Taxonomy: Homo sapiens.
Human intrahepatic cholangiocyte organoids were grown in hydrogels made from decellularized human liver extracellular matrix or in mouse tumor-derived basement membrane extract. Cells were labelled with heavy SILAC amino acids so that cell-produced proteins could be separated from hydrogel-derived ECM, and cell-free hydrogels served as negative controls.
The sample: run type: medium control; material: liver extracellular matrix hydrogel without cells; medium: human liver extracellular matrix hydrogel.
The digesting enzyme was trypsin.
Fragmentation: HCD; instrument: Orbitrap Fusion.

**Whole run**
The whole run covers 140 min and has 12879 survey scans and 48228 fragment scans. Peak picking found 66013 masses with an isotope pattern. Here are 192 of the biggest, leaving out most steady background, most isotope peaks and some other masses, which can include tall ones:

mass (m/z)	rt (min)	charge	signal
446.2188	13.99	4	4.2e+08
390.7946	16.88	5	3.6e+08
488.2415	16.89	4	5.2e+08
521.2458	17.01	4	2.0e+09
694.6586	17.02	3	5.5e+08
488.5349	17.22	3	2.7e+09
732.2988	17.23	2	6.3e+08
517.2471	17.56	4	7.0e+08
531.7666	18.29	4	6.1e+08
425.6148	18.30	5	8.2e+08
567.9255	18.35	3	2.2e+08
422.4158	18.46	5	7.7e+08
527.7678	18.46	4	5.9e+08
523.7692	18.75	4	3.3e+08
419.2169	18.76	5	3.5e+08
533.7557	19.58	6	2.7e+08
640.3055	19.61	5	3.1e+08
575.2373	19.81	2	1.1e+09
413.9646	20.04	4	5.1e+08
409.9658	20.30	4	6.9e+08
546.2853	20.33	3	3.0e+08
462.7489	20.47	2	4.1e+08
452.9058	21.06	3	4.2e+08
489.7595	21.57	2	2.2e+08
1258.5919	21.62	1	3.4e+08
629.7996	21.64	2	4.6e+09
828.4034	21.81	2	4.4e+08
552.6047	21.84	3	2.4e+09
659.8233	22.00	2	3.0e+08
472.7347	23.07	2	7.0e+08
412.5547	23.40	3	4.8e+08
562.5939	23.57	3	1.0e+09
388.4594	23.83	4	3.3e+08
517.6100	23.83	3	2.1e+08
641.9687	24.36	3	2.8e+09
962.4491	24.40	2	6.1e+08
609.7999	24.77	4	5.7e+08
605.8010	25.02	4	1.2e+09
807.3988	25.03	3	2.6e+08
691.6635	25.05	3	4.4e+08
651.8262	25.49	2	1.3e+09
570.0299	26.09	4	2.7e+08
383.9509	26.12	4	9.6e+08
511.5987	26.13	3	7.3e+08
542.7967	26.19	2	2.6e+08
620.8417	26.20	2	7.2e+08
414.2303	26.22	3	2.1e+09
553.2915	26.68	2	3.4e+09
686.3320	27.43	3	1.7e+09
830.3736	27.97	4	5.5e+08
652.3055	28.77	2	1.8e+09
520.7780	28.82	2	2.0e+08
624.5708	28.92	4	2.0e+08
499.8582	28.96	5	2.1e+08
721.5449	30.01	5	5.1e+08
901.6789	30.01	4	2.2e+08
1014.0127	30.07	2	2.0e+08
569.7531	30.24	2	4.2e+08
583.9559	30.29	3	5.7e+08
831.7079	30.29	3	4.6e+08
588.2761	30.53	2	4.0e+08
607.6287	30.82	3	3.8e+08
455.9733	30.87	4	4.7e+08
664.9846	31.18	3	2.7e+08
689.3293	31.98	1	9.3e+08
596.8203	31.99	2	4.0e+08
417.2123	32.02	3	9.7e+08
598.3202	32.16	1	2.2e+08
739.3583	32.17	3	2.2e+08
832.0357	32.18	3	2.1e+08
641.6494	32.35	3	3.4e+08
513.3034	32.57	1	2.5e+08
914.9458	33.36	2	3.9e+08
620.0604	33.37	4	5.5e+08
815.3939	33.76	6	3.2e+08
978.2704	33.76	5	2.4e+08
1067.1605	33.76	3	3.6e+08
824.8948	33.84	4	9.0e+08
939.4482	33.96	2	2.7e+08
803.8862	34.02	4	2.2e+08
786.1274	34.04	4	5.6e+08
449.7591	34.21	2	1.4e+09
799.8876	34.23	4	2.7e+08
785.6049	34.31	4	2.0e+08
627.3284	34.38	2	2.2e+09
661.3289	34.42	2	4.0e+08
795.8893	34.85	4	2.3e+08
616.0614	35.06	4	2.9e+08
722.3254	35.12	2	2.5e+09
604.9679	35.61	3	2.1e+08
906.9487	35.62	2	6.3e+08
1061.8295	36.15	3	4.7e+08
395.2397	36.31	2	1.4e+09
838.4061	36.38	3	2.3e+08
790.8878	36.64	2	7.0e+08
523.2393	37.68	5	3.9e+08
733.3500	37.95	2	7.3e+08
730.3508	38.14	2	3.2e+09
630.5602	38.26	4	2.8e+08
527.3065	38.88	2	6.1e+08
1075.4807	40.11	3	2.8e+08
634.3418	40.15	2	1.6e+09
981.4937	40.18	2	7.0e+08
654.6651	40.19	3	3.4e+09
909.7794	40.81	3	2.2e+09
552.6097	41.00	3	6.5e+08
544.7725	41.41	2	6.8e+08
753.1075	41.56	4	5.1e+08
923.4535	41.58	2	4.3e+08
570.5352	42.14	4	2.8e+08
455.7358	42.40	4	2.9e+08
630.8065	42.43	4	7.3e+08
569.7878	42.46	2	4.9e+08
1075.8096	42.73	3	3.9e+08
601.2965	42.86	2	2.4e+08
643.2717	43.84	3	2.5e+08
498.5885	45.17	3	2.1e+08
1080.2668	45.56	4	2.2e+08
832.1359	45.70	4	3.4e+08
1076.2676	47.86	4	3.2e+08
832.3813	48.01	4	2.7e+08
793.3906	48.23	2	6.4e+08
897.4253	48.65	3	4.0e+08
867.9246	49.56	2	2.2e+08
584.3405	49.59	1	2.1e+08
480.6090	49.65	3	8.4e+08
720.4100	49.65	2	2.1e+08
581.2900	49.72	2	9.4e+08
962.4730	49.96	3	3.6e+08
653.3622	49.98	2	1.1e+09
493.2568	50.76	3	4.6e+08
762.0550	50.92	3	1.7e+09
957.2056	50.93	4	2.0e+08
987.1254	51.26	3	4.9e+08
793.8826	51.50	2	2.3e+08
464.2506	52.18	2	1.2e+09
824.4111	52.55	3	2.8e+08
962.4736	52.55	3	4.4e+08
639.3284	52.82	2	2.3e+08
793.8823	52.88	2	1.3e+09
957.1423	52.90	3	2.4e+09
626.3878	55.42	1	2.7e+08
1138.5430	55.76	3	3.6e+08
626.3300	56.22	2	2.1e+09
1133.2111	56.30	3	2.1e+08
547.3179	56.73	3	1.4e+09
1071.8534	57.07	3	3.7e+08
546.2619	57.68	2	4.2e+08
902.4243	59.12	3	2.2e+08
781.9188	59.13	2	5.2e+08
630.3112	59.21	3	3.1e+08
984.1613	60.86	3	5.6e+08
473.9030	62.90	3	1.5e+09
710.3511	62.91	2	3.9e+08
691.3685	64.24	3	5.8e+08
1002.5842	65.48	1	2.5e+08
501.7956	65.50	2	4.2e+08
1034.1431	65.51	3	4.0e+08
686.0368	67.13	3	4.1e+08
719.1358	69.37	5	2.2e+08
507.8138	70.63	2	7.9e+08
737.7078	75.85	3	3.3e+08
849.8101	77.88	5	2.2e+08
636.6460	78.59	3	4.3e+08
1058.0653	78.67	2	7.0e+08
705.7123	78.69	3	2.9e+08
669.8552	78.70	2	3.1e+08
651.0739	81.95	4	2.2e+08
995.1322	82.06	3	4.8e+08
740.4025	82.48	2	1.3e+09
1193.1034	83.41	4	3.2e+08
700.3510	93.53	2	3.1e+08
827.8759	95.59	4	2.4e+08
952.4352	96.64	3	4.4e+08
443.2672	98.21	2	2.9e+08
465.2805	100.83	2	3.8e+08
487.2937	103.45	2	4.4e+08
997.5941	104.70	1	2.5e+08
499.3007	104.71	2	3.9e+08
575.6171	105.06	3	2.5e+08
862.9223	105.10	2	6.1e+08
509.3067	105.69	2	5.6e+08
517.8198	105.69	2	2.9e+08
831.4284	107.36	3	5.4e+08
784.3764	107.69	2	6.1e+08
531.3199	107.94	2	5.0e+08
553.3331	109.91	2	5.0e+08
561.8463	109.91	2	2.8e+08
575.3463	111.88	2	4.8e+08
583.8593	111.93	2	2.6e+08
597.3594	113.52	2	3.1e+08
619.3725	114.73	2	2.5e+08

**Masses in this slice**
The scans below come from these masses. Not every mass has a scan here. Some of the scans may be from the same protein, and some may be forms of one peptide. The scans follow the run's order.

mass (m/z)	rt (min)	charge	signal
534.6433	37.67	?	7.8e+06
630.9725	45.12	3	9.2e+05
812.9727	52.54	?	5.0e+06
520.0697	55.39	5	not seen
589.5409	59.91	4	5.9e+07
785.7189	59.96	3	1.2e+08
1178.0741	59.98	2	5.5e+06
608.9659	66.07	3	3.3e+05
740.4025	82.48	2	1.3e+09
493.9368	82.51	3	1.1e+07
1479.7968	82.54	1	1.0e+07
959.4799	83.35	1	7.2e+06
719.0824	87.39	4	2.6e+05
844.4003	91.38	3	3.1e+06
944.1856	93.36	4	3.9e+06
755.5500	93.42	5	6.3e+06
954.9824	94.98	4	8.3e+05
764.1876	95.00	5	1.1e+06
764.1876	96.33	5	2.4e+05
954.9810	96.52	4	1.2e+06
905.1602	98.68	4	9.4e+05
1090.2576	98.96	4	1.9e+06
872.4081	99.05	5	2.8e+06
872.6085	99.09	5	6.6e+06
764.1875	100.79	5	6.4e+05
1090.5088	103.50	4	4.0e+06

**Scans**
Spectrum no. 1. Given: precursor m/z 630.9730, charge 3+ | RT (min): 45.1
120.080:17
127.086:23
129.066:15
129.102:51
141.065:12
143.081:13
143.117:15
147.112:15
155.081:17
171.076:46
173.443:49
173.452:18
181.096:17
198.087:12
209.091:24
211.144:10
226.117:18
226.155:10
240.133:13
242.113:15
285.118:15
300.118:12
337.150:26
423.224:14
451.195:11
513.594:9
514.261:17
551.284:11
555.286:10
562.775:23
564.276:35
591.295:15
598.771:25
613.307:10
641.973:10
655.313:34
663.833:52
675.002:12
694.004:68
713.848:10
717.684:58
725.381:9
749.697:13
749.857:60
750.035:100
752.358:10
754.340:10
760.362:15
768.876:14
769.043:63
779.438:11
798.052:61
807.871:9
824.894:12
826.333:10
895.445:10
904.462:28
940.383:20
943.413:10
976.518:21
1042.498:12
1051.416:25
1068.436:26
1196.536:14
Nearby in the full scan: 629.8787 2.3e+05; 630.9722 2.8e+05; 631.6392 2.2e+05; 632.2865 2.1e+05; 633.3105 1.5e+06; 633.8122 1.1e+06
Putative peptide: EPQNLIKQNC[+57.0215]DQFEK
Probability: 99%
Source protein: Albumin (ALB, P02769, Bos taurus), a common contaminant
Identified fragments: 120.080 -> imm F, 129.102 -> y1-H2O+, 147.112 -> y1+, 209.091 -> b2-H2O+, 337.150 -> b3-H2O+, 423.224 -> y3+, 451.195 -> b4-H2O+, 551.284 -> y4+, 564.276 -> b5-H2O+, 598.771 -> y9++, 613.307 -> b10++, 655.313 -> y10++, 760.362 -> y12-NH3++, 768.876 -> y12++, 826.333 -> y6+, 940.383 -> y7+, 1051.416 -> y8-NH3+, 1068.436 -> y8+, 1196.536 -> y9+

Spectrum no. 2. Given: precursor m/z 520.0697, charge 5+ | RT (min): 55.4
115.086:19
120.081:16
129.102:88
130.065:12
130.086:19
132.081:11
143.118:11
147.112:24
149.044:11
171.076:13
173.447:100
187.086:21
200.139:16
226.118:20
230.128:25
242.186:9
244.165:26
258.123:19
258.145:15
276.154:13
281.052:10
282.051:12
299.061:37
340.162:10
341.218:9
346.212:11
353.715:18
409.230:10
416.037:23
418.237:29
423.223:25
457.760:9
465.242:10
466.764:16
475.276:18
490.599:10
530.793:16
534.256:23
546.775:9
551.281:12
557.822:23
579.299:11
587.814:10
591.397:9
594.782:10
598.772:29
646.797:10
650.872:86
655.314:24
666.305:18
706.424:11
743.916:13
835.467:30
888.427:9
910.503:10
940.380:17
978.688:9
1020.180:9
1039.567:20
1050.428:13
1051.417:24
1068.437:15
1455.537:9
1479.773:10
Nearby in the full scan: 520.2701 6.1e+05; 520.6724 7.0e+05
Compared with scan 1, this peptide measures about 705.41 Da heavier. Recurring here: that scan's y1+, y3+, y4+, y7+, y8+, y9++ and y10++.
Putative peptide: LKHLVDEPQNLIKQNC[+57.0215]DQFEK
Probability: 99%
Source protein: Albumin (ALB, P02769, Bos taurus), a common contaminant
Identified fragments: 120.081 -> imm F, 129.102 -> y1-H2O+, 130.086 -> y1-NH3+, 147.112 -> y1+, 242.186 -> b2+, 258.145 -> y2-H2O+, 276.154 -> y2+, 340.162 -> int(PQN), 341.218 -> int(NLI), 353.715 -> b6++, 409.230 -> b7-H2O++, 418.237 -> b7++, 423.223 -> y3+, 457.760 -> b8-H2O++, 465.242 -> int(HLVD), 466.764 -> b8++, 530.793 -> b9++, 534.256 -> y4-NH3+, 551.281 -> y4+, 579.299 -> b10-NH3++, 587.814 -> b10++, 591.397 -> b5+, 598.772 -> y9++, 646.797 -> y10-NH3++, 655.314 -> y10++, 666.305 -> y5+, 706.424 -> b6+, 835.467 -> b7+, 940.380 -> y7+, 1050.428 -> y8-H2O+, 1051.417 -> y8-NH3+, 1068.437 -> y8+

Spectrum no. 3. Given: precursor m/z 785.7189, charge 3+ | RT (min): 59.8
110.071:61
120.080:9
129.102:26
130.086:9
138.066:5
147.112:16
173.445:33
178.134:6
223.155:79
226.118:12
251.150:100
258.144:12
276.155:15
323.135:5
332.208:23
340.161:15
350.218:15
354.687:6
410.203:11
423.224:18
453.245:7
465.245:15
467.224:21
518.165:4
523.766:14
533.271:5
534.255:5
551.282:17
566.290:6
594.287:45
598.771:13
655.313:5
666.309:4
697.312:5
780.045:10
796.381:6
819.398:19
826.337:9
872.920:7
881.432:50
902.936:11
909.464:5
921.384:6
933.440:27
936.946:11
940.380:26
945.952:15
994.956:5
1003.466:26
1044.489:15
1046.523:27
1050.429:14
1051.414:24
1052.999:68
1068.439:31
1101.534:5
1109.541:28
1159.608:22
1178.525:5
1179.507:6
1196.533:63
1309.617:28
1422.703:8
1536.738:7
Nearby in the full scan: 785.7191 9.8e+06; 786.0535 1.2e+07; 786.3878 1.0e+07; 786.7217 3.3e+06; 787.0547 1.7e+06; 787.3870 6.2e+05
Against scan 2, this peptide measures about 241.18 Da lighter. Shared peaks include scan 2's y2+, y3+, y4+, y5+, y7+, y8+, y9++ and y10++. Moved by the same mass, divided by the ion's charge: scan 2's b5+ to 350.218 (b3+ here), b6+ to 465.245 (b4+ here), b7+ to 594.287 (b5+ here), b9++ to 410.203 (b7++ here), b10++ to 467.224 (b8++ here).
Putative peptide: HLVDEPQNLIKQNC[+57.0215]DQFEK
Probability: 99%
Source protein: Albumin (ALB, P02769, Bos taurus), a common contaminant
Identified fragments: 110.071 -> imm H, 120.080 -> imm F, 129.102 -> y1-H2O+, 130.086 -> y1-NH3+, 147.112 -> y1+, 223.155 -> a2+, 226.118 -> int(PQ), 251.150 -> b2+, 258.144 -> y2-H2O+, 276.155 -> y2+, 332.208 -> b3-H2O+, 340.161 -> int(PQN), 350.218 -> b3+, 410.203 -> b7++, 423.224 -> y3+, 453.245 -> int(PQNL), 465.245 -> b4+, 467.224 -> b8++, 518.165 -> int(QNC[+57.0215]D), 523.766 -> b9++, 533.271 -> y4-H2O+, 534.255 -> y4-NH3+, 551.282 -> y4+, 566.290 -> a5+, 594.287 -> b5+, 598.771 -> y9++, 655.313 -> y10++, 666.309 -> y5+, 780.045 -> precursor-NH3+++, 819.398 -> b7+, 826.337 -> y6+, 872.920 -> y14-NH3++, 881.432 -> y14++, 902.936 -> b15++, 933.440 -> b8+, 936.946 -> y15-H2O++, 940.380 -> y7+, 945.952 -> y15++, 994.956 -> y16-NH3++, 1003.466 -> y16++, 1044.489 -> y17-NH3++, 1046.523 -> b9+, 1050.429 -> y8-H2O+, 1051.414 -> y8-NH3+, 1052.999 -> y17++, 1068.439 -> y8+, 1109.541 -> y18++, 1159.608 -> b10+, 1178.525 -> y9-H2O+, 1179.507 -> y9-NH3+, 1196.533 -> y9+, 1309.617 -> y10+, 1422.703 -> y11+, 1536.738 -> y12+

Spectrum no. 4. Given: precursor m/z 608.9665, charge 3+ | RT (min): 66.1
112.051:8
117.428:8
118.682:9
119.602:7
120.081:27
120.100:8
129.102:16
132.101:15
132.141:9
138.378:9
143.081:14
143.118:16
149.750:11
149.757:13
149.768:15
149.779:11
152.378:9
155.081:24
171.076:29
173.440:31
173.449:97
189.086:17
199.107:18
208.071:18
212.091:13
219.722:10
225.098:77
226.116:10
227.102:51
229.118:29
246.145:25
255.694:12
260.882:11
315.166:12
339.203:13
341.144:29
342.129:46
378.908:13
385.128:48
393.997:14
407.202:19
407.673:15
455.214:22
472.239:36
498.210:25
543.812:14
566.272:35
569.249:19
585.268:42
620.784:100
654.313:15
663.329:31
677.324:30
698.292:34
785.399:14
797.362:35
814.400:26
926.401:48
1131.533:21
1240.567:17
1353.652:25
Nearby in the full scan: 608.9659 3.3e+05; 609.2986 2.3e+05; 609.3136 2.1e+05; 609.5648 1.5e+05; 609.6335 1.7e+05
Putative peptide: SHC[+57.0215]IAEVEKDAIPENL
Probability: 99%
Source protein: Albumin (ALB, P02769, Bos taurus), a common contaminant
Identified fragments: 132.101 -> y1+, 199.107 -> int(PE-CO), 225.098 -> b2+, 227.102 -> int(PE), 229.118 -> y2-NH3+, 246.145 -> y2+, 315.166 -> int(KDA), 341.144 -> int(PEN), 385.128 -> b3+, 455.214 -> y4-NH3+, 472.239 -> y4+, 498.210 -> b4+, 569.249 -> b5+, 585.268 -> b10++, 620.784 -> b11++, 677.324 -> b12++, 698.292 -> b6+, 797.362 -> b7+, 926.401 -> b8+, 1240.567 -> b11+, 1353.652 -> b12+

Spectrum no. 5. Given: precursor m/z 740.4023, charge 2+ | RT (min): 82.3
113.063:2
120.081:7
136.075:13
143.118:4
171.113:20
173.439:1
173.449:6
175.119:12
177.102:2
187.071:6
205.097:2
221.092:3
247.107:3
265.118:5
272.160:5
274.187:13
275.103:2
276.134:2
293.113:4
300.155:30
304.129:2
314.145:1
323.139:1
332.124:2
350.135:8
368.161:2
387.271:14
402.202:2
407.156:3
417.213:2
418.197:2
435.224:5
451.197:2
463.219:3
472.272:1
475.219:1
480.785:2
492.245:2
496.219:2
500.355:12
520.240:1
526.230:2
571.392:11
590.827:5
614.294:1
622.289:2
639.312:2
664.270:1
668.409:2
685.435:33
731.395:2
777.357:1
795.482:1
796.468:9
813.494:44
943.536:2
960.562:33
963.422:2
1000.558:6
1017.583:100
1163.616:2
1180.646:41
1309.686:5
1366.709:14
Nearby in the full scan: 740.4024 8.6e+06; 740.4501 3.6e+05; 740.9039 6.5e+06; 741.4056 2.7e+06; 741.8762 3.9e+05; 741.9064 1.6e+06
Putative peptide: LGEYGFQNALIVR
Probability: 99%
Source protein: Albumin (ALB, P02769, Bos taurus), a common contaminant
Identified fragments: 120.081 -> imm F, 136.075 -> imm Y, 143.118 -> a2+, 171.113 -> b2+, 175.119 -> y1+, 177.102 -> int(GF-CO), 187.071 -> int(GE), 205.097 -> int(GF), 221.092 -> int(YG), 265.118 -> int(EY-CO), 272.160 -> a3+, 274.187 -> y2+, 275.103 -> int(EY-H2O), 276.134 -> int(FQ), 293.113 -> int(EY), 300.155 -> b3+, 314.145 -> int(QNA), 332.124 -> int(GEY-H2O), 350.135 -> int(GEY), 368.161 -> int(YGF), 387.271 -> y3+, 407.156 -> int(GEYG), 435.224 -> a4+, 463.219 -> b4+, 472.272 -> y8-NH3++, 480.785 -> y8++, 492.245 -> a5+, 496.219 -> int(YGFQ), 500.355 -> y4+, 520.240 -> b5+, 571.392 -> y5+, 590.827 -> y10++, 668.409 -> y6-NH3+, 685.435 -> y6+, 731.395 -> precursor-H2O++, 777.357 -> b7-H2O+, 796.468 -> y7-NH3+, 813.494 -> y7+, 943.536 -> y8-NH3+, 960.562 -> y8+, 963.422 -> b9-NH3+, 1000.558 -> y9-NH3+, 1017.583 -> y9+, 1163.616 -> y10-NH3+, 1180.646 -> y10+, 1309.686 -> y11+, 1366.709 -> y12+

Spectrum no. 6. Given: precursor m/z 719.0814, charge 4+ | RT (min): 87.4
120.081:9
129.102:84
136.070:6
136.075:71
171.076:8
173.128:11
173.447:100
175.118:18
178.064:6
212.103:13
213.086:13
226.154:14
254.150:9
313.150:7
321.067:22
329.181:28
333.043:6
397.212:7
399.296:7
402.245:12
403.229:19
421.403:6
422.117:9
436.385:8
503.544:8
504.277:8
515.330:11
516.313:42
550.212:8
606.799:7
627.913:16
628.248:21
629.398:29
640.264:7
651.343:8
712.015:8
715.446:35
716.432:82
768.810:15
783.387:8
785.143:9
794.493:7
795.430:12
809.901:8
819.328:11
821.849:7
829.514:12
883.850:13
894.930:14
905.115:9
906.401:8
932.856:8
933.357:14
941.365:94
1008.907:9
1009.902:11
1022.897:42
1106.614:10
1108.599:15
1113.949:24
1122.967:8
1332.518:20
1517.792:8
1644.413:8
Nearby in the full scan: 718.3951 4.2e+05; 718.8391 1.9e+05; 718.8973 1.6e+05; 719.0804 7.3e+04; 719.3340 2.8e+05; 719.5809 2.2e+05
Putative peptide: C[+57.0215]C[+57.0215]TKPESERMPC[+57.0215]TEDYLSLILN[+0.9840]R
Probability: 95%
Source protein: Albumin (ALB, P02769, Bos taurus), a common contaminant
Identified fragments: 136.075 -> imm Y, 175.118 -> y1+, 226.154 -> int(KP), 321.067 -> b2+, 403.229 -> y3+, 422.117 -> b3+, 516.313 -> y4+, 550.212 -> b4+, 627.913 -> b15+++, 628.248 -> b15+++ 13C, 629.398 -> y5+, 640.264 -> b10++, 716.432 -> y6+, 768.810 -> b12++, 819.328 -> b13++, 829.514 -> y7+, 883.850 -> b14++, 932.856 -> b15-NH3++, 933.357 -> b15-NH3++ 13C, 941.365 -> b15++, 1022.897 -> b16++, 1113.949 -> b18-H2O++

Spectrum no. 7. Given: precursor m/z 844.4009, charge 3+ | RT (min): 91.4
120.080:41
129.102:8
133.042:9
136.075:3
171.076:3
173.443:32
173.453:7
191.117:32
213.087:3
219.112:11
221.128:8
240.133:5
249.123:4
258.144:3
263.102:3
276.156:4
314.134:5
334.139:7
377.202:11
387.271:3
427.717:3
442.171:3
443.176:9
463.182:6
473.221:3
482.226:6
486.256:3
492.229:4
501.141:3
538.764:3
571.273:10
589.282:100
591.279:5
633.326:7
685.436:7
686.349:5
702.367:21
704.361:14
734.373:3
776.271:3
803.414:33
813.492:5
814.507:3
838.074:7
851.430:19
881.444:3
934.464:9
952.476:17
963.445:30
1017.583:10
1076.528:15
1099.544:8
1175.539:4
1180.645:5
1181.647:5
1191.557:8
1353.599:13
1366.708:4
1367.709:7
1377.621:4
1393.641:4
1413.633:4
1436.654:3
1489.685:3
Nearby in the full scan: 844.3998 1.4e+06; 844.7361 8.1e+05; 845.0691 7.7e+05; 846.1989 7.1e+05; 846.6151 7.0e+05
Putative peptide: QN[+0.9840]C[+57.0215]DQ[+0.9840]FEKLGEYGFQNALIVR
Probability: 45%
Next best: Q[+0.9840]NC[+57.0215]DQ[+0.9840]FEKLGEYGFQNALIVR (20%); Q[+0.9840]N[+0.9840]C[+57.0215]DQFEKLGEYGFQNALIVR (5%); something else (30%)
The fragments leave the site open.
Source protein: Albumin (ALB, P02769, Bos taurus), a common contaminant, if the peptide is right
Identified fragments (best match): 120.080 -> imm F, 133.042 -> imm C(cam), 136.075 -> imm Y, 387.271 -> y3+, 501.141 -> b4-H2O+, 685.436 -> y6+, 813.492 -> y7+, 1017.583 -> y9+, 1180.645 -> y10+, 1181.647 -> y10+ 13C, 1366.708 -> y12+

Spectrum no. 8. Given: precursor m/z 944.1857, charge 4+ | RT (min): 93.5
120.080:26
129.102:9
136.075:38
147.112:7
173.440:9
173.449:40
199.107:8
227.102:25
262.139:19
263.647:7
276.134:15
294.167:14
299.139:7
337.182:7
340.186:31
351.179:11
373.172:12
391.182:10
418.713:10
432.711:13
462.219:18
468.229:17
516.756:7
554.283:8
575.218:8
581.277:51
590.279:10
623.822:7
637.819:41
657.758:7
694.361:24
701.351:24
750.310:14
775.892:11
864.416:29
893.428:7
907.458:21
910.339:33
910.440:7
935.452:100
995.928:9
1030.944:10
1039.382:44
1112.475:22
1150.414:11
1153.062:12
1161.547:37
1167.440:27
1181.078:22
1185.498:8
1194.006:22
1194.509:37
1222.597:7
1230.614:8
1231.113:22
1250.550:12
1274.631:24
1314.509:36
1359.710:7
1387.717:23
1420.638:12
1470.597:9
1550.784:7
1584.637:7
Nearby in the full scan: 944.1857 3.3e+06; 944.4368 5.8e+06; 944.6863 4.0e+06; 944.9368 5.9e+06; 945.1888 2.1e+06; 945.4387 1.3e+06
Putative peptide: RHPYFYAPELLYYANKYNGVFQEC[+57.0215]C[+57.0215]QAEDK
Probability: 99%
Source protein: Albumin (ALB, P02769, Bos taurus), a common contaminant
Identified fragments: 120.080 -> imm F, 129.102 -> y1-H2O+, 136.075 -> imm Y, 147.112 -> y1+, 199.107 -> int(PE-CO), 227.102 -> int(PE), 262.139 -> y2+, 276.134 -> int(FQ), 294.167 -> b2+, 340.186 -> int(PEL), 351.179 -> b5++, 373.172 -> y3-H2O+, 391.182 -> y3+, 432.711 -> b6++, 462.219 -> y4+, 468.229 -> b7++, 516.756 -> b8++, 554.283 -> b4+, 575.218 -> y9-H2O++, 581.277 -> b9++, 590.279 -> y5+, 637.819 -> b10++, 657.758 -> y10++, 694.361 -> b11++, 701.351 -> b5+, 750.310 -> y6+, 775.892 -> b12++, 864.416 -> b6+, 907.458 -> a7+, 910.339 -> y7+, 935.452 -> b7+, 1030.944 -> y17++, 1039.382 -> y8+, 1112.475 -> y18++, 1150.414 -> y9-NH3+, 1161.547 -> b9+, 1167.440 -> y9+, 1181.078 -> b19++, 1185.498 -> y19-NH3++, 1194.006 -> y19++, 1194.509 -> y19++ 13C, 1230.614 -> b20++, 1231.113 -> b20++ 13C, 1250.550 -> y20++, 1274.631 -> b10+, 1314.509 -> y10+, 1387.717 -> b11+, 1470.597 -> y12+, 1550.784 -> b12+, 1584.637 -> y13+

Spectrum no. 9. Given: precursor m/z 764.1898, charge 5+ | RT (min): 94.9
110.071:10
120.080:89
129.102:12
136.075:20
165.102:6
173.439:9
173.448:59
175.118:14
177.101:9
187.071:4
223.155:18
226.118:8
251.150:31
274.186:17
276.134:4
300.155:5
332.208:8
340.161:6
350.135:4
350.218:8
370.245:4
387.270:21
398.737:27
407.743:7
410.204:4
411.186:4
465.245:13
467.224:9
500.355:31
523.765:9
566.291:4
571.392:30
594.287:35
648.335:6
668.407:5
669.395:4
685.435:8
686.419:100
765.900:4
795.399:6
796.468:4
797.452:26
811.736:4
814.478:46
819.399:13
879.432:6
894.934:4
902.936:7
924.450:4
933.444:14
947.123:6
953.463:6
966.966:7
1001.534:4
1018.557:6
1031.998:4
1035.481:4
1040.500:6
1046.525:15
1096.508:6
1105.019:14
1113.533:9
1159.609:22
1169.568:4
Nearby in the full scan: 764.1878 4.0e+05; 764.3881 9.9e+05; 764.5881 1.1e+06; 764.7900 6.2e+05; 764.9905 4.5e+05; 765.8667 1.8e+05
Compared with scan 3, this peptide measures about 1461.78 Da heavier. Shared peaks include scan 3's b7+, b7++, b8+, b8++, b9+, b9++, b10+ and b15++.
Putative peptide: HLVDEPQNLIKQNC[+57.0215]DQFEKLGEYGFQN[+0.9840]ALIVR
Probability: 90%
Next best: HLVDEPQNLIKQNC[+57.0215]DQFEKLGEYGFQ[+0.9840]NALIVR (5%)
The fragments leave the site open.
Source protein: Albumin (ALB, P02769, Bos taurus), a common contaminant
Identified fragments (best match): 110.071 -> imm H, 120.080 -> imm F, 136.075 -> imm Y, 175.118 -> y1+, 187.071 -> int(GE), 223.155 -> a2+, 226.118 -> int(PQ), 251.150 -> b2+, 274.186 -> y2+, 276.134 -> int(QF), 300.155 -> int(LGE), 332.208 -> b3-H2O+, 340.161 -> int(PQN), 350.135 -> int(GEY), 350.218 -> b3+, 370.245 -> y3-NH3+, 387.270 -> y3+, 407.743 -> y7++, 410.204 -> b7++, 465.245 -> b4+, 467.224 -> b8++, 500.355 -> y4+, 523.765 -> b9++, 566.291 -> a5+, 571.392 -> y5+, 594.287 -> b5+, 669.395 -> y6-NH3+, 686.419 -> y6+, 797.452 -> y7-NH3+, 814.478 -> y7+, 819.399 -> b7+, 879.432 -> b22+++, 902.936 -> b15++, 933.444 -> b8+, 966.966 -> b16++, 1001.534 -> y9-NH3+, 1040.500 -> b17++, 1046.525 -> b9+, 1096.508 -> b18-NH3++, 1105.019 -> b18++, 1159.609 -> b10+

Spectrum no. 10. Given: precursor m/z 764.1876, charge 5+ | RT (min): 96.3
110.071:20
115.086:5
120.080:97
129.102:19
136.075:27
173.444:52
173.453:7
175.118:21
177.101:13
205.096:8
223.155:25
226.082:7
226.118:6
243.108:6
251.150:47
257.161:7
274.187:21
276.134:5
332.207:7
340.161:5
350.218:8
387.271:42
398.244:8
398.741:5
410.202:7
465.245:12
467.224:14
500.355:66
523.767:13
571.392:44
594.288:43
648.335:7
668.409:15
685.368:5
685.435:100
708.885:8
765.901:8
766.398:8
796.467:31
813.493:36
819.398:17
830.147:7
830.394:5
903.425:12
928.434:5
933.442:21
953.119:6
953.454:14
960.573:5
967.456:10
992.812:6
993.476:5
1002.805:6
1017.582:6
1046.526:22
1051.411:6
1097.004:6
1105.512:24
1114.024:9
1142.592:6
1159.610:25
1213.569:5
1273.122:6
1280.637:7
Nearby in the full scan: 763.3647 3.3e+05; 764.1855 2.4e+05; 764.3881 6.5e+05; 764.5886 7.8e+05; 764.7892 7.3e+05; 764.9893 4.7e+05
The same precursor as scan 9. A modification may sit on another residue here, which would move the fragments between the two sites. The peaks in common include scan 9's b9+, b9++, b10+, y1+, y2+, y3+, y4+ and y5+.
Putative peptide: HLVDEPQNLIKQN[+0.9840]C[+57.0215]DQFEKLGEYGFQNALIVR
Probability: 50%
Next best: HLVDEPQNLIKQ[+0.9840]NC[+57.0215]DQFEKLGEYGFQNALIVR (45%)
The fragments leave the site open.
Source protein: Albumin (ALB, P02769, Bos taurus), a common contaminant
Identified fragments (best match): 110.071 -> imm H, 120.080 -> imm F, 136.075 -> imm Y, 175.118 -> y1+, 177.101 -> int(GF-CO), 205.096 -> int(GF), 223.155 -> a2+, 226.118 -> int(PQ), 243.108 -> int(QN), 251.150 -> b2+, 257.161 -> y2-NH3+, 274.187 -> y2+, 276.134 -> int(QF), 332.207 -> b3-H2O+, 340.161 -> int(PQN), 350.218 -> b3+, 387.271 -> y3+, 398.741 -> y7-NH3++, 410.202 -> b7++, 465.245 -> b4+, 467.224 -> b8++, 500.355 -> y4+, 523.767 -> b9++, 571.392 -> y5+, 594.288 -> b5+, 668.409 -> y6-NH3+, 685.435 -> y6+, 765.901 -> b13++, 766.398 -> b13++ 13C, 796.467 -> y7-NH3+, 813.493 -> y7+, 819.398 -> b7+, 903.425 -> b15++, 933.442 -> b8+, 953.119 -> b24+++, 953.454 -> b24+++ 13C, 967.456 -> b16++, 1017.582 -> y9+, 1046.526 -> b9+, 1097.004 -> b18-NH3++, 1105.512 -> b18++, 1142.592 -> b10-NH3+, 1159.610 -> b10+

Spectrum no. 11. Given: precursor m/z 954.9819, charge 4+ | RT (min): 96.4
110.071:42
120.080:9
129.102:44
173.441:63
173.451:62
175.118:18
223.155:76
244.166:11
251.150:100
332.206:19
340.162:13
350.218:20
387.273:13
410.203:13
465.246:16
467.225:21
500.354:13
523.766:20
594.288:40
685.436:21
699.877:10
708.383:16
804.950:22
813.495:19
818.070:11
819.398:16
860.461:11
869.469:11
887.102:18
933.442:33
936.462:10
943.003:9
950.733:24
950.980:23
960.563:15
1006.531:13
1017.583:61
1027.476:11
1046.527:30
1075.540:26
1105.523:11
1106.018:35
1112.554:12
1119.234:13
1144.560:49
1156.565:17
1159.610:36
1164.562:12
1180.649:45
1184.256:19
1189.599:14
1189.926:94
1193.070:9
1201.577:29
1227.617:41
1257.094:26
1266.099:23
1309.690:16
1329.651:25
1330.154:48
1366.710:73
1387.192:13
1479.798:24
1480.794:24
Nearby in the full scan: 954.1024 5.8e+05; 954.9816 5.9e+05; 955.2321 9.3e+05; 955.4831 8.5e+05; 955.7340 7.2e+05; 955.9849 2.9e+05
The same neutral mass as scan 9, at another charge. A modification may sit on another residue here, which would move the fragments between the two sites. The peaks in common include that scan's b8+, b8++, b9+, b9++, b10+, y1+, y3+ and y4+.
Putative peptide: HLVDEPQNLIKQN[+0.9840]C[+57.0215]DQFEKLGEYGFQNALIVR
Probability: 65%
Next best: HLVDEPQNLIKQNC[+57.0215]DQ[+0.9840]FEKLGEYGFQNALIVR (15%); something else (20%)
The fragments leave the site open.
Source protein: Albumin (ALB, P02769, Bos taurus), a common contaminant
Identified fragments (best match): 110.071 -> imm H, 120.080 -> imm F, 175.118 -> y1+, 223.155 -> a2+, 251.150 -> b2+, 332.206 -> b3-H2O+, 340.162 -> int(PQN), 350.218 -> b3+, 387.273 -> y3+, 410.203 -> b7++, 465.246 -> b4+, 467.225 -> b8++, 500.354 -> y4+, 523.766 -> b9++, 594.288 -> b5+, 685.436 -> y6+, 699.877 -> b12-NH3++, 708.383 -> b12++, 813.495 -> y7+, 819.398 -> b7+, 860.461 -> y15-NH3++, 933.442 -> b8+, 950.733 -> precursor-NH3++++, 950.980 -> precursor-NH3++++ 13C, 960.563 -> y8+, 1006.531 -> y17++, 1017.583 -> y9+, 1046.527 -> b9+, 1156.565 -> y29+++, 1159.610 -> b10+, 1180.649 -> y10+, 1189.599 -> y30+++, 1193.070 -> y20-NH3++, 1201.577 -> y20++, 1257.094 -> y21-NH3++, 1309.690 -> y11+, 1329.651 -> y22++, 1330.154 -> y22++ 13C, 1366.710 -> y12+, 1479.798 -> y13+, 1480.794 -> y13+ 13C

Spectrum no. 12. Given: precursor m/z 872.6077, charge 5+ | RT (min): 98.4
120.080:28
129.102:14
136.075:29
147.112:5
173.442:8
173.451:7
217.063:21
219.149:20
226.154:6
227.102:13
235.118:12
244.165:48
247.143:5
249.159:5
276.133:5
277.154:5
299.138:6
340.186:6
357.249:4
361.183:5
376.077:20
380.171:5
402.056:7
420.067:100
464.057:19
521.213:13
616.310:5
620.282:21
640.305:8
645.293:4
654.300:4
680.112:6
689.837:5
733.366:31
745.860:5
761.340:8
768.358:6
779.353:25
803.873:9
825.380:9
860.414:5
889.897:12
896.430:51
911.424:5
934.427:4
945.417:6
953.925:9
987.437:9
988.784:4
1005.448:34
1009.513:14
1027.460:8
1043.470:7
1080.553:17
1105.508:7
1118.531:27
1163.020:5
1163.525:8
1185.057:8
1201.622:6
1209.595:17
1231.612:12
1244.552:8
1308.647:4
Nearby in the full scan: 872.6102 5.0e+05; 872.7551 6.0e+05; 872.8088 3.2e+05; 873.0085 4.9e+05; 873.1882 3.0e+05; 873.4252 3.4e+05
Putative peptide: HPYFYAPELLYYANKYN[+0.9840]GVFQEC[+57.0215]C[+57.0215]QAEDKGAC[+57.0215]LLPK at M+1
Probability: 90%
Source protein: Albumin (ALB, P02769, Bos taurus), a common contaminant
Identified fragments: 120.080 -> imm F, 129.102 -> y1-H2O+, 136.075 -> imm Y, 147.112 -> y1+, 226.154 -> y2-H2O+, 235.118 -> b2+, 244.165 -> y2+, 340.186 -> int(PEL), 357.249 -> y3+, 380.171 -> b3-H2O+, 616.310 -> b10++, 761.340 -> b6-H2O+, 779.353 -> b6+, 825.380 -> y14++, 889.897 -> y15++, 934.427 -> y24+++, 945.417 -> y16-NH3++, 953.925 -> y16++, 987.437 -> b8-H2O+, 988.784 -> y25+++, 1005.448 -> b8+, 1027.460 -> y17++, 1105.508 -> y19++, 1118.531 -> b9+, 1163.020 -> y20++, 1163.525 -> y20++ 13C, 1201.622 -> y11+, 1231.612 -> b10+, 1244.552 -> y21++

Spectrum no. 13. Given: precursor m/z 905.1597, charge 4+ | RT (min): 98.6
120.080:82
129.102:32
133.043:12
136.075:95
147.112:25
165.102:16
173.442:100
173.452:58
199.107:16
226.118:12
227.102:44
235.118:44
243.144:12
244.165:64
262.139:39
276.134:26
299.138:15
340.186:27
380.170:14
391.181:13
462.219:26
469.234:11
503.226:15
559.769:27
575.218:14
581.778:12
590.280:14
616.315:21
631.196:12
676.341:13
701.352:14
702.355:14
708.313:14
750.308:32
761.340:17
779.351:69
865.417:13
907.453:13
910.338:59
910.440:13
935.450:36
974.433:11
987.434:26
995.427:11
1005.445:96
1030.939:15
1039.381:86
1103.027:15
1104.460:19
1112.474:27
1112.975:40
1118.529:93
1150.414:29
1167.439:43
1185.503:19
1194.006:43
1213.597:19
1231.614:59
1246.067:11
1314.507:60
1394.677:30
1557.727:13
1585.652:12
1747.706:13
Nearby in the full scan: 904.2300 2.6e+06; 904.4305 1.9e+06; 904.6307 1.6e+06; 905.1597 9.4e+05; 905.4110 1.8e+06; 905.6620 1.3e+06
Compared with scan 8, the neutral mass is about 156.10 Da lighter. The peaks in common include scan 8's y6+, y7+, y8+, y9+, y10+, y17++, y18++ and y19++. Shifted by that mass, divided by the ion's charge: that scan's b6+ to 708.313 (b5+ here), b7+ to 779.351 (b6+ here), b9+ to 1005.445 (b8+ here), b9++ to 503.226 (b8++ here), b10+ to 1118.529 (b9+ here).
Putative peptide: HPYFYAPELLYYANKYNGVFQEC[+57.0215]C[+57.0215]QAEDK
Probability: 99%
Source protein: Albumin (ALB, P02769, Bos taurus), a common contaminant
Identified fragments: 120.080 -> imm F, 129.102 -> y1-H2O+, 133.043 -> imm C(cam), 136.075 -> imm Y, 147.112 -> y1+, 199.107 -> int(PE-CO), 227.102 -> int(PE), 235.118 -> b2+, 243.144 -> int(NK), 262.139 -> y2+, 276.134 -> int(FQ), 340.186 -> int(PEL), 380.170 -> b3-H2O+, 391.181 -> y3+, 462.219 -> y4+, 503.226 -> b8++, 559.769 -> b9++, 575.218 -> y9-H2O++, 590.280 -> y5+, 616.315 -> b10++, 708.313 -> b5+, 750.308 -> y6+, 761.340 -> b6-H2O+, 779.351 -> b6+, 910.338 -> y7+, 987.434 -> b8-H2O+, 995.427 -> y16++, 1005.445 -> b8+, 1030.939 -> y17++, 1039.381 -> y8+, 1103.027 -> b18++, 1112.474 -> y18++, 1112.975 -> y18++ 13C, 1118.529 -> b9+, 1150.414 -> y9-NH3+, 1167.439 -> y9+, 1185.503 -> y19-NH3++, 1194.006 -> y19++, 1213.597 -> b10-H2O+, 1231.614 -> b10+, 1314.507 -> y10+, 1394.677 -> b11+, 1557.727 -> b12+, 1747.706 -> y14+

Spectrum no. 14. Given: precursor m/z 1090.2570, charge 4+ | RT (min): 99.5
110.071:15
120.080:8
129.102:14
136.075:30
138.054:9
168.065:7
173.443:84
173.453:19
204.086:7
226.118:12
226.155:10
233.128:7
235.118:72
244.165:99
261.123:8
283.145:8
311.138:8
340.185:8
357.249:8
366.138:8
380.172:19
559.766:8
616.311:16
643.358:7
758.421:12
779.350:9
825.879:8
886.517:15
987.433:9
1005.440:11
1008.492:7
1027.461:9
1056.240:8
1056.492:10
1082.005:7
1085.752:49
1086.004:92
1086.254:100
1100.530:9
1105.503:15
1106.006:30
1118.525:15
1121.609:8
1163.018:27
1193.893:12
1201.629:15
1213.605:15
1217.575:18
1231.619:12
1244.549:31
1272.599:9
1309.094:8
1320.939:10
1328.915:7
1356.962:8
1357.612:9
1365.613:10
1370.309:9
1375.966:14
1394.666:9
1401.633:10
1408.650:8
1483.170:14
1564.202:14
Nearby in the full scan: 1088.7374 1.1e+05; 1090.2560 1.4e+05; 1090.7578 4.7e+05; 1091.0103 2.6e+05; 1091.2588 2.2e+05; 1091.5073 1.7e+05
Relative to scan 13, this peptide measures about 740.39 Da heavier. Shared peaks include that scan's b2+, b6+, b8+, b9+, b9++, b10+, b10++ and b11+. Moved by the same mass, divided by the ion's charge: that scan's y16++ to 1365.613 (y23++ here), y19++ to 1564.202 (y26++ here).
Putative peptide: HPYFYAPELLYYANKYN[+0.9840]GVFQEC[+57.0215]C[+57.0215]QAEDKGAC[+57.0215]LLPK
Probability: 98%
Source protein: Albumin (ALB, P02769, Bos taurus), a common contaminant
Identified fragments: 110.071 -> imm H, 120.080 -> imm F, 129.102 -> y1-H2O+, 136.075 -> imm Y, 226.155 -> y2-H2O+, 233.128 -> int(PY-CO), 235.118 -> b2+, 244.165 -> y2+, 261.123 -> int(PY), 283.145 -> int(YF-CO), 311.138 -> int(YF), 340.185 -> int(PEL), 357.249 -> y3+, 380.172 -> b3-H2O+, 559.766 -> b9++, 616.311 -> b10++, 758.421 -> y7+, 779.350 -> b6+, 886.517 -> y8+, 987.433 -> b8-H2O+, 1005.440 -> b8+, 1008.492 -> b16-H2O++, 1027.461 -> y17++, 1085.752 -> precursor-H2O++++, 1086.004 -> precursor-NH3++++, 1086.254 -> precursor-NH3++++ 13C, 1100.530 -> b9-H2O+, 1105.503 -> y19++, 1106.006 -> y19++ 13C, 1118.525 -> b9+, 1163.018 -> y20++, 1193.893 -> y30+++, 1201.629 -> y11+, 1213.605 -> b10-H2O+, 1217.575 -> y31+++, 1231.619 -> b10+, 1244.549 -> y21++, 1320.939 -> y33+++, 1365.613 -> y23++, 1394.666 -> b11+, 1564.202 -> y26++

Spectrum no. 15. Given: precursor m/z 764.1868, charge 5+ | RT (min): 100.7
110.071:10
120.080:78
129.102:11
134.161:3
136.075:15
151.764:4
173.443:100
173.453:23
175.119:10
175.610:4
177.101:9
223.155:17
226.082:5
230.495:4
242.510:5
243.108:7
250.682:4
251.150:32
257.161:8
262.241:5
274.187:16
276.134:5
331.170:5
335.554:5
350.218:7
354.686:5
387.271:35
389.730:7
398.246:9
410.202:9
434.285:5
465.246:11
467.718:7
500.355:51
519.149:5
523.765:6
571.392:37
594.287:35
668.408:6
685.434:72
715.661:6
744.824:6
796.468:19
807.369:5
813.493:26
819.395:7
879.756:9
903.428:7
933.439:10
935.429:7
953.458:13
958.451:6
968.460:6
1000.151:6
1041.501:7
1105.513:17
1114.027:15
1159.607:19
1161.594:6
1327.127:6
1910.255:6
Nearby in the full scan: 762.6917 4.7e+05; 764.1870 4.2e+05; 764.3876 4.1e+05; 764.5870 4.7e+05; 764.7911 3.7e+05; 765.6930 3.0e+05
Same precursor as scan 9, but 6 min later. A modification may sit on another residue here, which would move the fragments between the two sites. The peaks in common include that scan's b8+, b9++, b10+, y1+, y2+, y3+, y4+ and y5+.
Putative peptide: HLVDEPQNLIKQN[+0.9840]C[+57.0215]DQFEKLGEYGFQNALIVR
Probability: 60%
Next best: HLVDEPQNLIKQ[+0.9840]NC[+57.0215]DQFEKLGEYGFQNALIVR (30%)
The fragments leave the site open.
Source protein: Albumin (ALB, P02769, Bos taurus), a common contaminant
Identified fragments (best match): 110.071 -> imm H, 120.080 -> imm F, 136.075 -> imm Y, 175.119 -> y1+, 175.610 -> b3++, 223.155 -> a2+, 243.108 -> int(QN), 250.682 -> y4++, 251.150 -> b2+, 257.161 -> y2-NH3+, 274.187 -> y2+, 276.134 -> int(QF), 350.218 -> b3+, 387.271 -> y3+, 410.202 -> b7++, 465.246 -> b4+, 500.355 -> y4+, 519.149 -> int(QN[+0.9840]C[+57.0215]D), 523.765 -> b9++, 571.392 -> y5+, 594.287 -> b5+, 668.408 -> y6-NH3+, 685.434 -> y6+, 796.468 -> y7-NH3+, 813.493 -> y7+, 819.395 -> b7+, 879.756 -> b22+++, 903.428 -> b15++, 933.439 -> b8+, 958.451 -> b16-H2O++, 1105.513 -> b18++, 1159.607 -> b10+

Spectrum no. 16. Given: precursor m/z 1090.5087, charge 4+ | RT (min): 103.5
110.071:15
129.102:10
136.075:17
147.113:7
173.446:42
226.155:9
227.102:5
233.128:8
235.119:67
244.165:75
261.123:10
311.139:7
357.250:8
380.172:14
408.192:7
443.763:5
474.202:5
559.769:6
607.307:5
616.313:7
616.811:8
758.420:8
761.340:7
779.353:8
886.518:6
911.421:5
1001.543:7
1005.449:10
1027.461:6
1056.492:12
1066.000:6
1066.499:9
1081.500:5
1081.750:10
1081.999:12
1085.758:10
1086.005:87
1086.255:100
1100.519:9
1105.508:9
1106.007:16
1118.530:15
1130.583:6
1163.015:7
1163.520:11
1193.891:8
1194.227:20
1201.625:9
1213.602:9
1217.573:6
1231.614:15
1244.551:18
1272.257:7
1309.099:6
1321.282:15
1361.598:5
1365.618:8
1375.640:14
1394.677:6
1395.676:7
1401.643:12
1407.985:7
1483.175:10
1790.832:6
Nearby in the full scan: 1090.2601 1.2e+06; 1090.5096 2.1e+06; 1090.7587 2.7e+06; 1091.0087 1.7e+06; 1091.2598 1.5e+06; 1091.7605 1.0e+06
Putative peptide: HPYFYAPELLYYANKYN[+0.9840]GVFQEC[+57.0215]C[+57.0215]QAEDKGAC[+57.0215]LLPK at M+1
Probability: 85%
Next best: something else (15%)
Source protein: Albumin (ALB, P02769, Bos taurus), a common contaminant
Identified fragments: 110.071 -> imm H, 129.102 -> y1-H2O+, 136.075 -> imm Y, 147.113 -> y1+, 226.155 -> y2-H2O+, 227.102 -> int(PE), 233.128 -> int(PY-CO), 235.119 -> b2+, 244.165 -> y2+, 261.123 -> int(PY), 311.139 -> int(YF), 357.250 -> y3+, 380.172 -> b3-H2O+, 408.192 -> int(PYF), 443.763 -> y8++, 474.202 -> int(YFY), 559.769 -> b9++, 607.307 -> b10-H2O++, 616.313 -> b10++, 616.811 -> b10++ 13C, 758.420 -> y7+, 761.340 -> b6-H2O+, 779.353 -> b6+, 886.518 -> y8+, 1001.543 -> y9+, 1005.449 -> b8+, 1027.461 -> y17++, 1066.000 -> b17-H2O++, 1066.499 -> b17-NH3++, 1085.758 -> precursor-H2O++++, 1086.005 -> precursor-NH3++++, 1086.255 -> precursor-NH3++++ 13C, 1100.519 -> b9-H2O+, 1105.508 -> y19++, 1106.007 -> y19++ 13C, 1118.530 -> b9+, 1130.583 -> y10+, 1163.015 -> y20++, 1163.520 -> y20++ 13C, 1193.891 -> y30+++, 1194.227 -> y30+++ 13C, 1201.625 -> y11+, 1213.602 -> b10-H2O+, 1217.573 -> y31+++, 1231.614 -> b10+, 1244.551 -> y21++, 1365.618 -> y23++, 1394.677 -> b11+, 1395.676 -> b11+ 13C

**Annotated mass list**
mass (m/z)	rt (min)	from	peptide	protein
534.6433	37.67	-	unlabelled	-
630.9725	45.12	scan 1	EPQNLIKQNC[+57.0215]DQFEK	ALB of Bos taurus, a contaminant
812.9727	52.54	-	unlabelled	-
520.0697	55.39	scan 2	LKHLVDEPQNLIKQNC[+57.0215]DQFEK	ALB of Bos taurus, a contaminant
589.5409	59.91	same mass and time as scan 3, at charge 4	HLVDEPQNLIKQNC[+57.0215]DQFEK	ALB of Bos taurus, a contaminant
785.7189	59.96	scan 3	HLVDEPQNLIKQNC[+57.0215]DQFEK	ALB of Bos taurus, a contaminant
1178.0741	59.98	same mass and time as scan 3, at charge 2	HLVDEPQNLIKQNC[+57.0215]DQFEK	ALB of Bos taurus, a contaminant
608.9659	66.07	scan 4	SHC[+57.0215]IAEVEKDAIPENL	ALB of Bos taurus, a contaminant
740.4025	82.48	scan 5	LGEYGFQNALIVR	ALB of Bos taurus, a contaminant
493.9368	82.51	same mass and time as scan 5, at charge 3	LGEYGFQNALIVR	ALB of Bos taurus, a contaminant
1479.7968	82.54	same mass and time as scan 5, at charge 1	LGEYGFQNALIVR	ALB of Bos taurus, a contaminant
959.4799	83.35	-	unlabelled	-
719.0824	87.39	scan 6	C[+57.0215]C[+57.0215]TKPESERMPC[+57.0215]TEDYLSLILN[+0.9840]R	ALB of Bos taurus, a contaminant
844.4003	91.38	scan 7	QN[+0.9840]C[+57.0215]DQ[+0.9840]FEKLGEYGFQNALIVR (only a guess)	ALB of Bos taurus, a contaminant, if the peptide is right
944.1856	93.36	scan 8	RHPYFYAPELLYYANKYNGVFQEC[+57.0215]C[+57.0215]QAEDK	ALB of Bos taurus, a contaminant
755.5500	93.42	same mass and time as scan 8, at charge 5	RHPYFYAPELLYYANKYNGVFQEC[+57.0215]C[+57.0215]QAEDK	ALB of Bos taurus, a contaminant
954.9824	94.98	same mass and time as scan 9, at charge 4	HLVDEPQNLIKQNC[+57.0215]DQFEKLGEYGFQN[+0.9840]ALIVR (site uncertain)	ALB of Bos taurus, a contaminant
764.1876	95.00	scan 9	HLVDEPQNLIKQNC[+57.0215]DQFEKLGEYGFQN[+0.9840]ALIVR (site uncertain)	ALB of Bos taurus, a contaminant
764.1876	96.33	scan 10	HLVDEPQNLIKQN[+0.9840]C[+57.0215]DQFEKLGEYGFQNALIVR (site uncertain)	ALB of Bos taurus, a contaminant
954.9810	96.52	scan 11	HLVDEPQNLIKQN[+0.9840]C[+57.0215]DQFEKLGEYGFQNALIVR (site uncertain)	ALB of Bos taurus, a contaminant
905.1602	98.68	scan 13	HPYFYAPELLYYANKYNGVFQEC[+57.0215]C[+57.0215]QAEDK	ALB of Bos taurus, a contaminant
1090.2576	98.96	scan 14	HPYFYAPELLYYANKYN[+0.9840]GVFQEC[+57.0215]C[+57.0215]QAEDKGAC[+57.0215]LLPK	ALB of Bos taurus, a contaminant
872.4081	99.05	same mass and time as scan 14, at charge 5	HPYFYAPELLYYANKYN[+0.9840]GVFQEC[+57.0215]C[+57.0215]QAEDKGAC[+57.0215]LLPK	ALB of Bos taurus, a contaminant
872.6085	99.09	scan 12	HPYFYAPELLYYANKYN[+0.9840]GVFQEC[+57.0215]C[+57.0215]QAEDKGAC[+57.0215]LLPK at M+1	ALB of Bos taurus, a contaminant
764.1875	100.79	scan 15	HLVDEPQNLIKQN[+0.9840]C[+57.0215]DQFEKLGEYGFQNALIVR (site uncertain)	ALB of Bos taurus, a contaminant
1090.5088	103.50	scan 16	HPYFYAPELLYYANKYN[+0.9840]GVFQEC[+57.0215]C[+57.0215]QAEDKGAC[+57.0215]LLPK at M+1	ALB of Bos taurus, a contaminant

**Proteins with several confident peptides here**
- Scans 1, 2, 3, 4, 5, 6, 8, 9, 10, 11, 12, 13, 14, 15 and 16: 10 peptides of Albumin (ALB, P02769, Bos taurus), a common contaminant. These scans cover residues 168-204, 310-325, 400-433 and 460-482 of its 607 residues. Scan 7 may belong here too.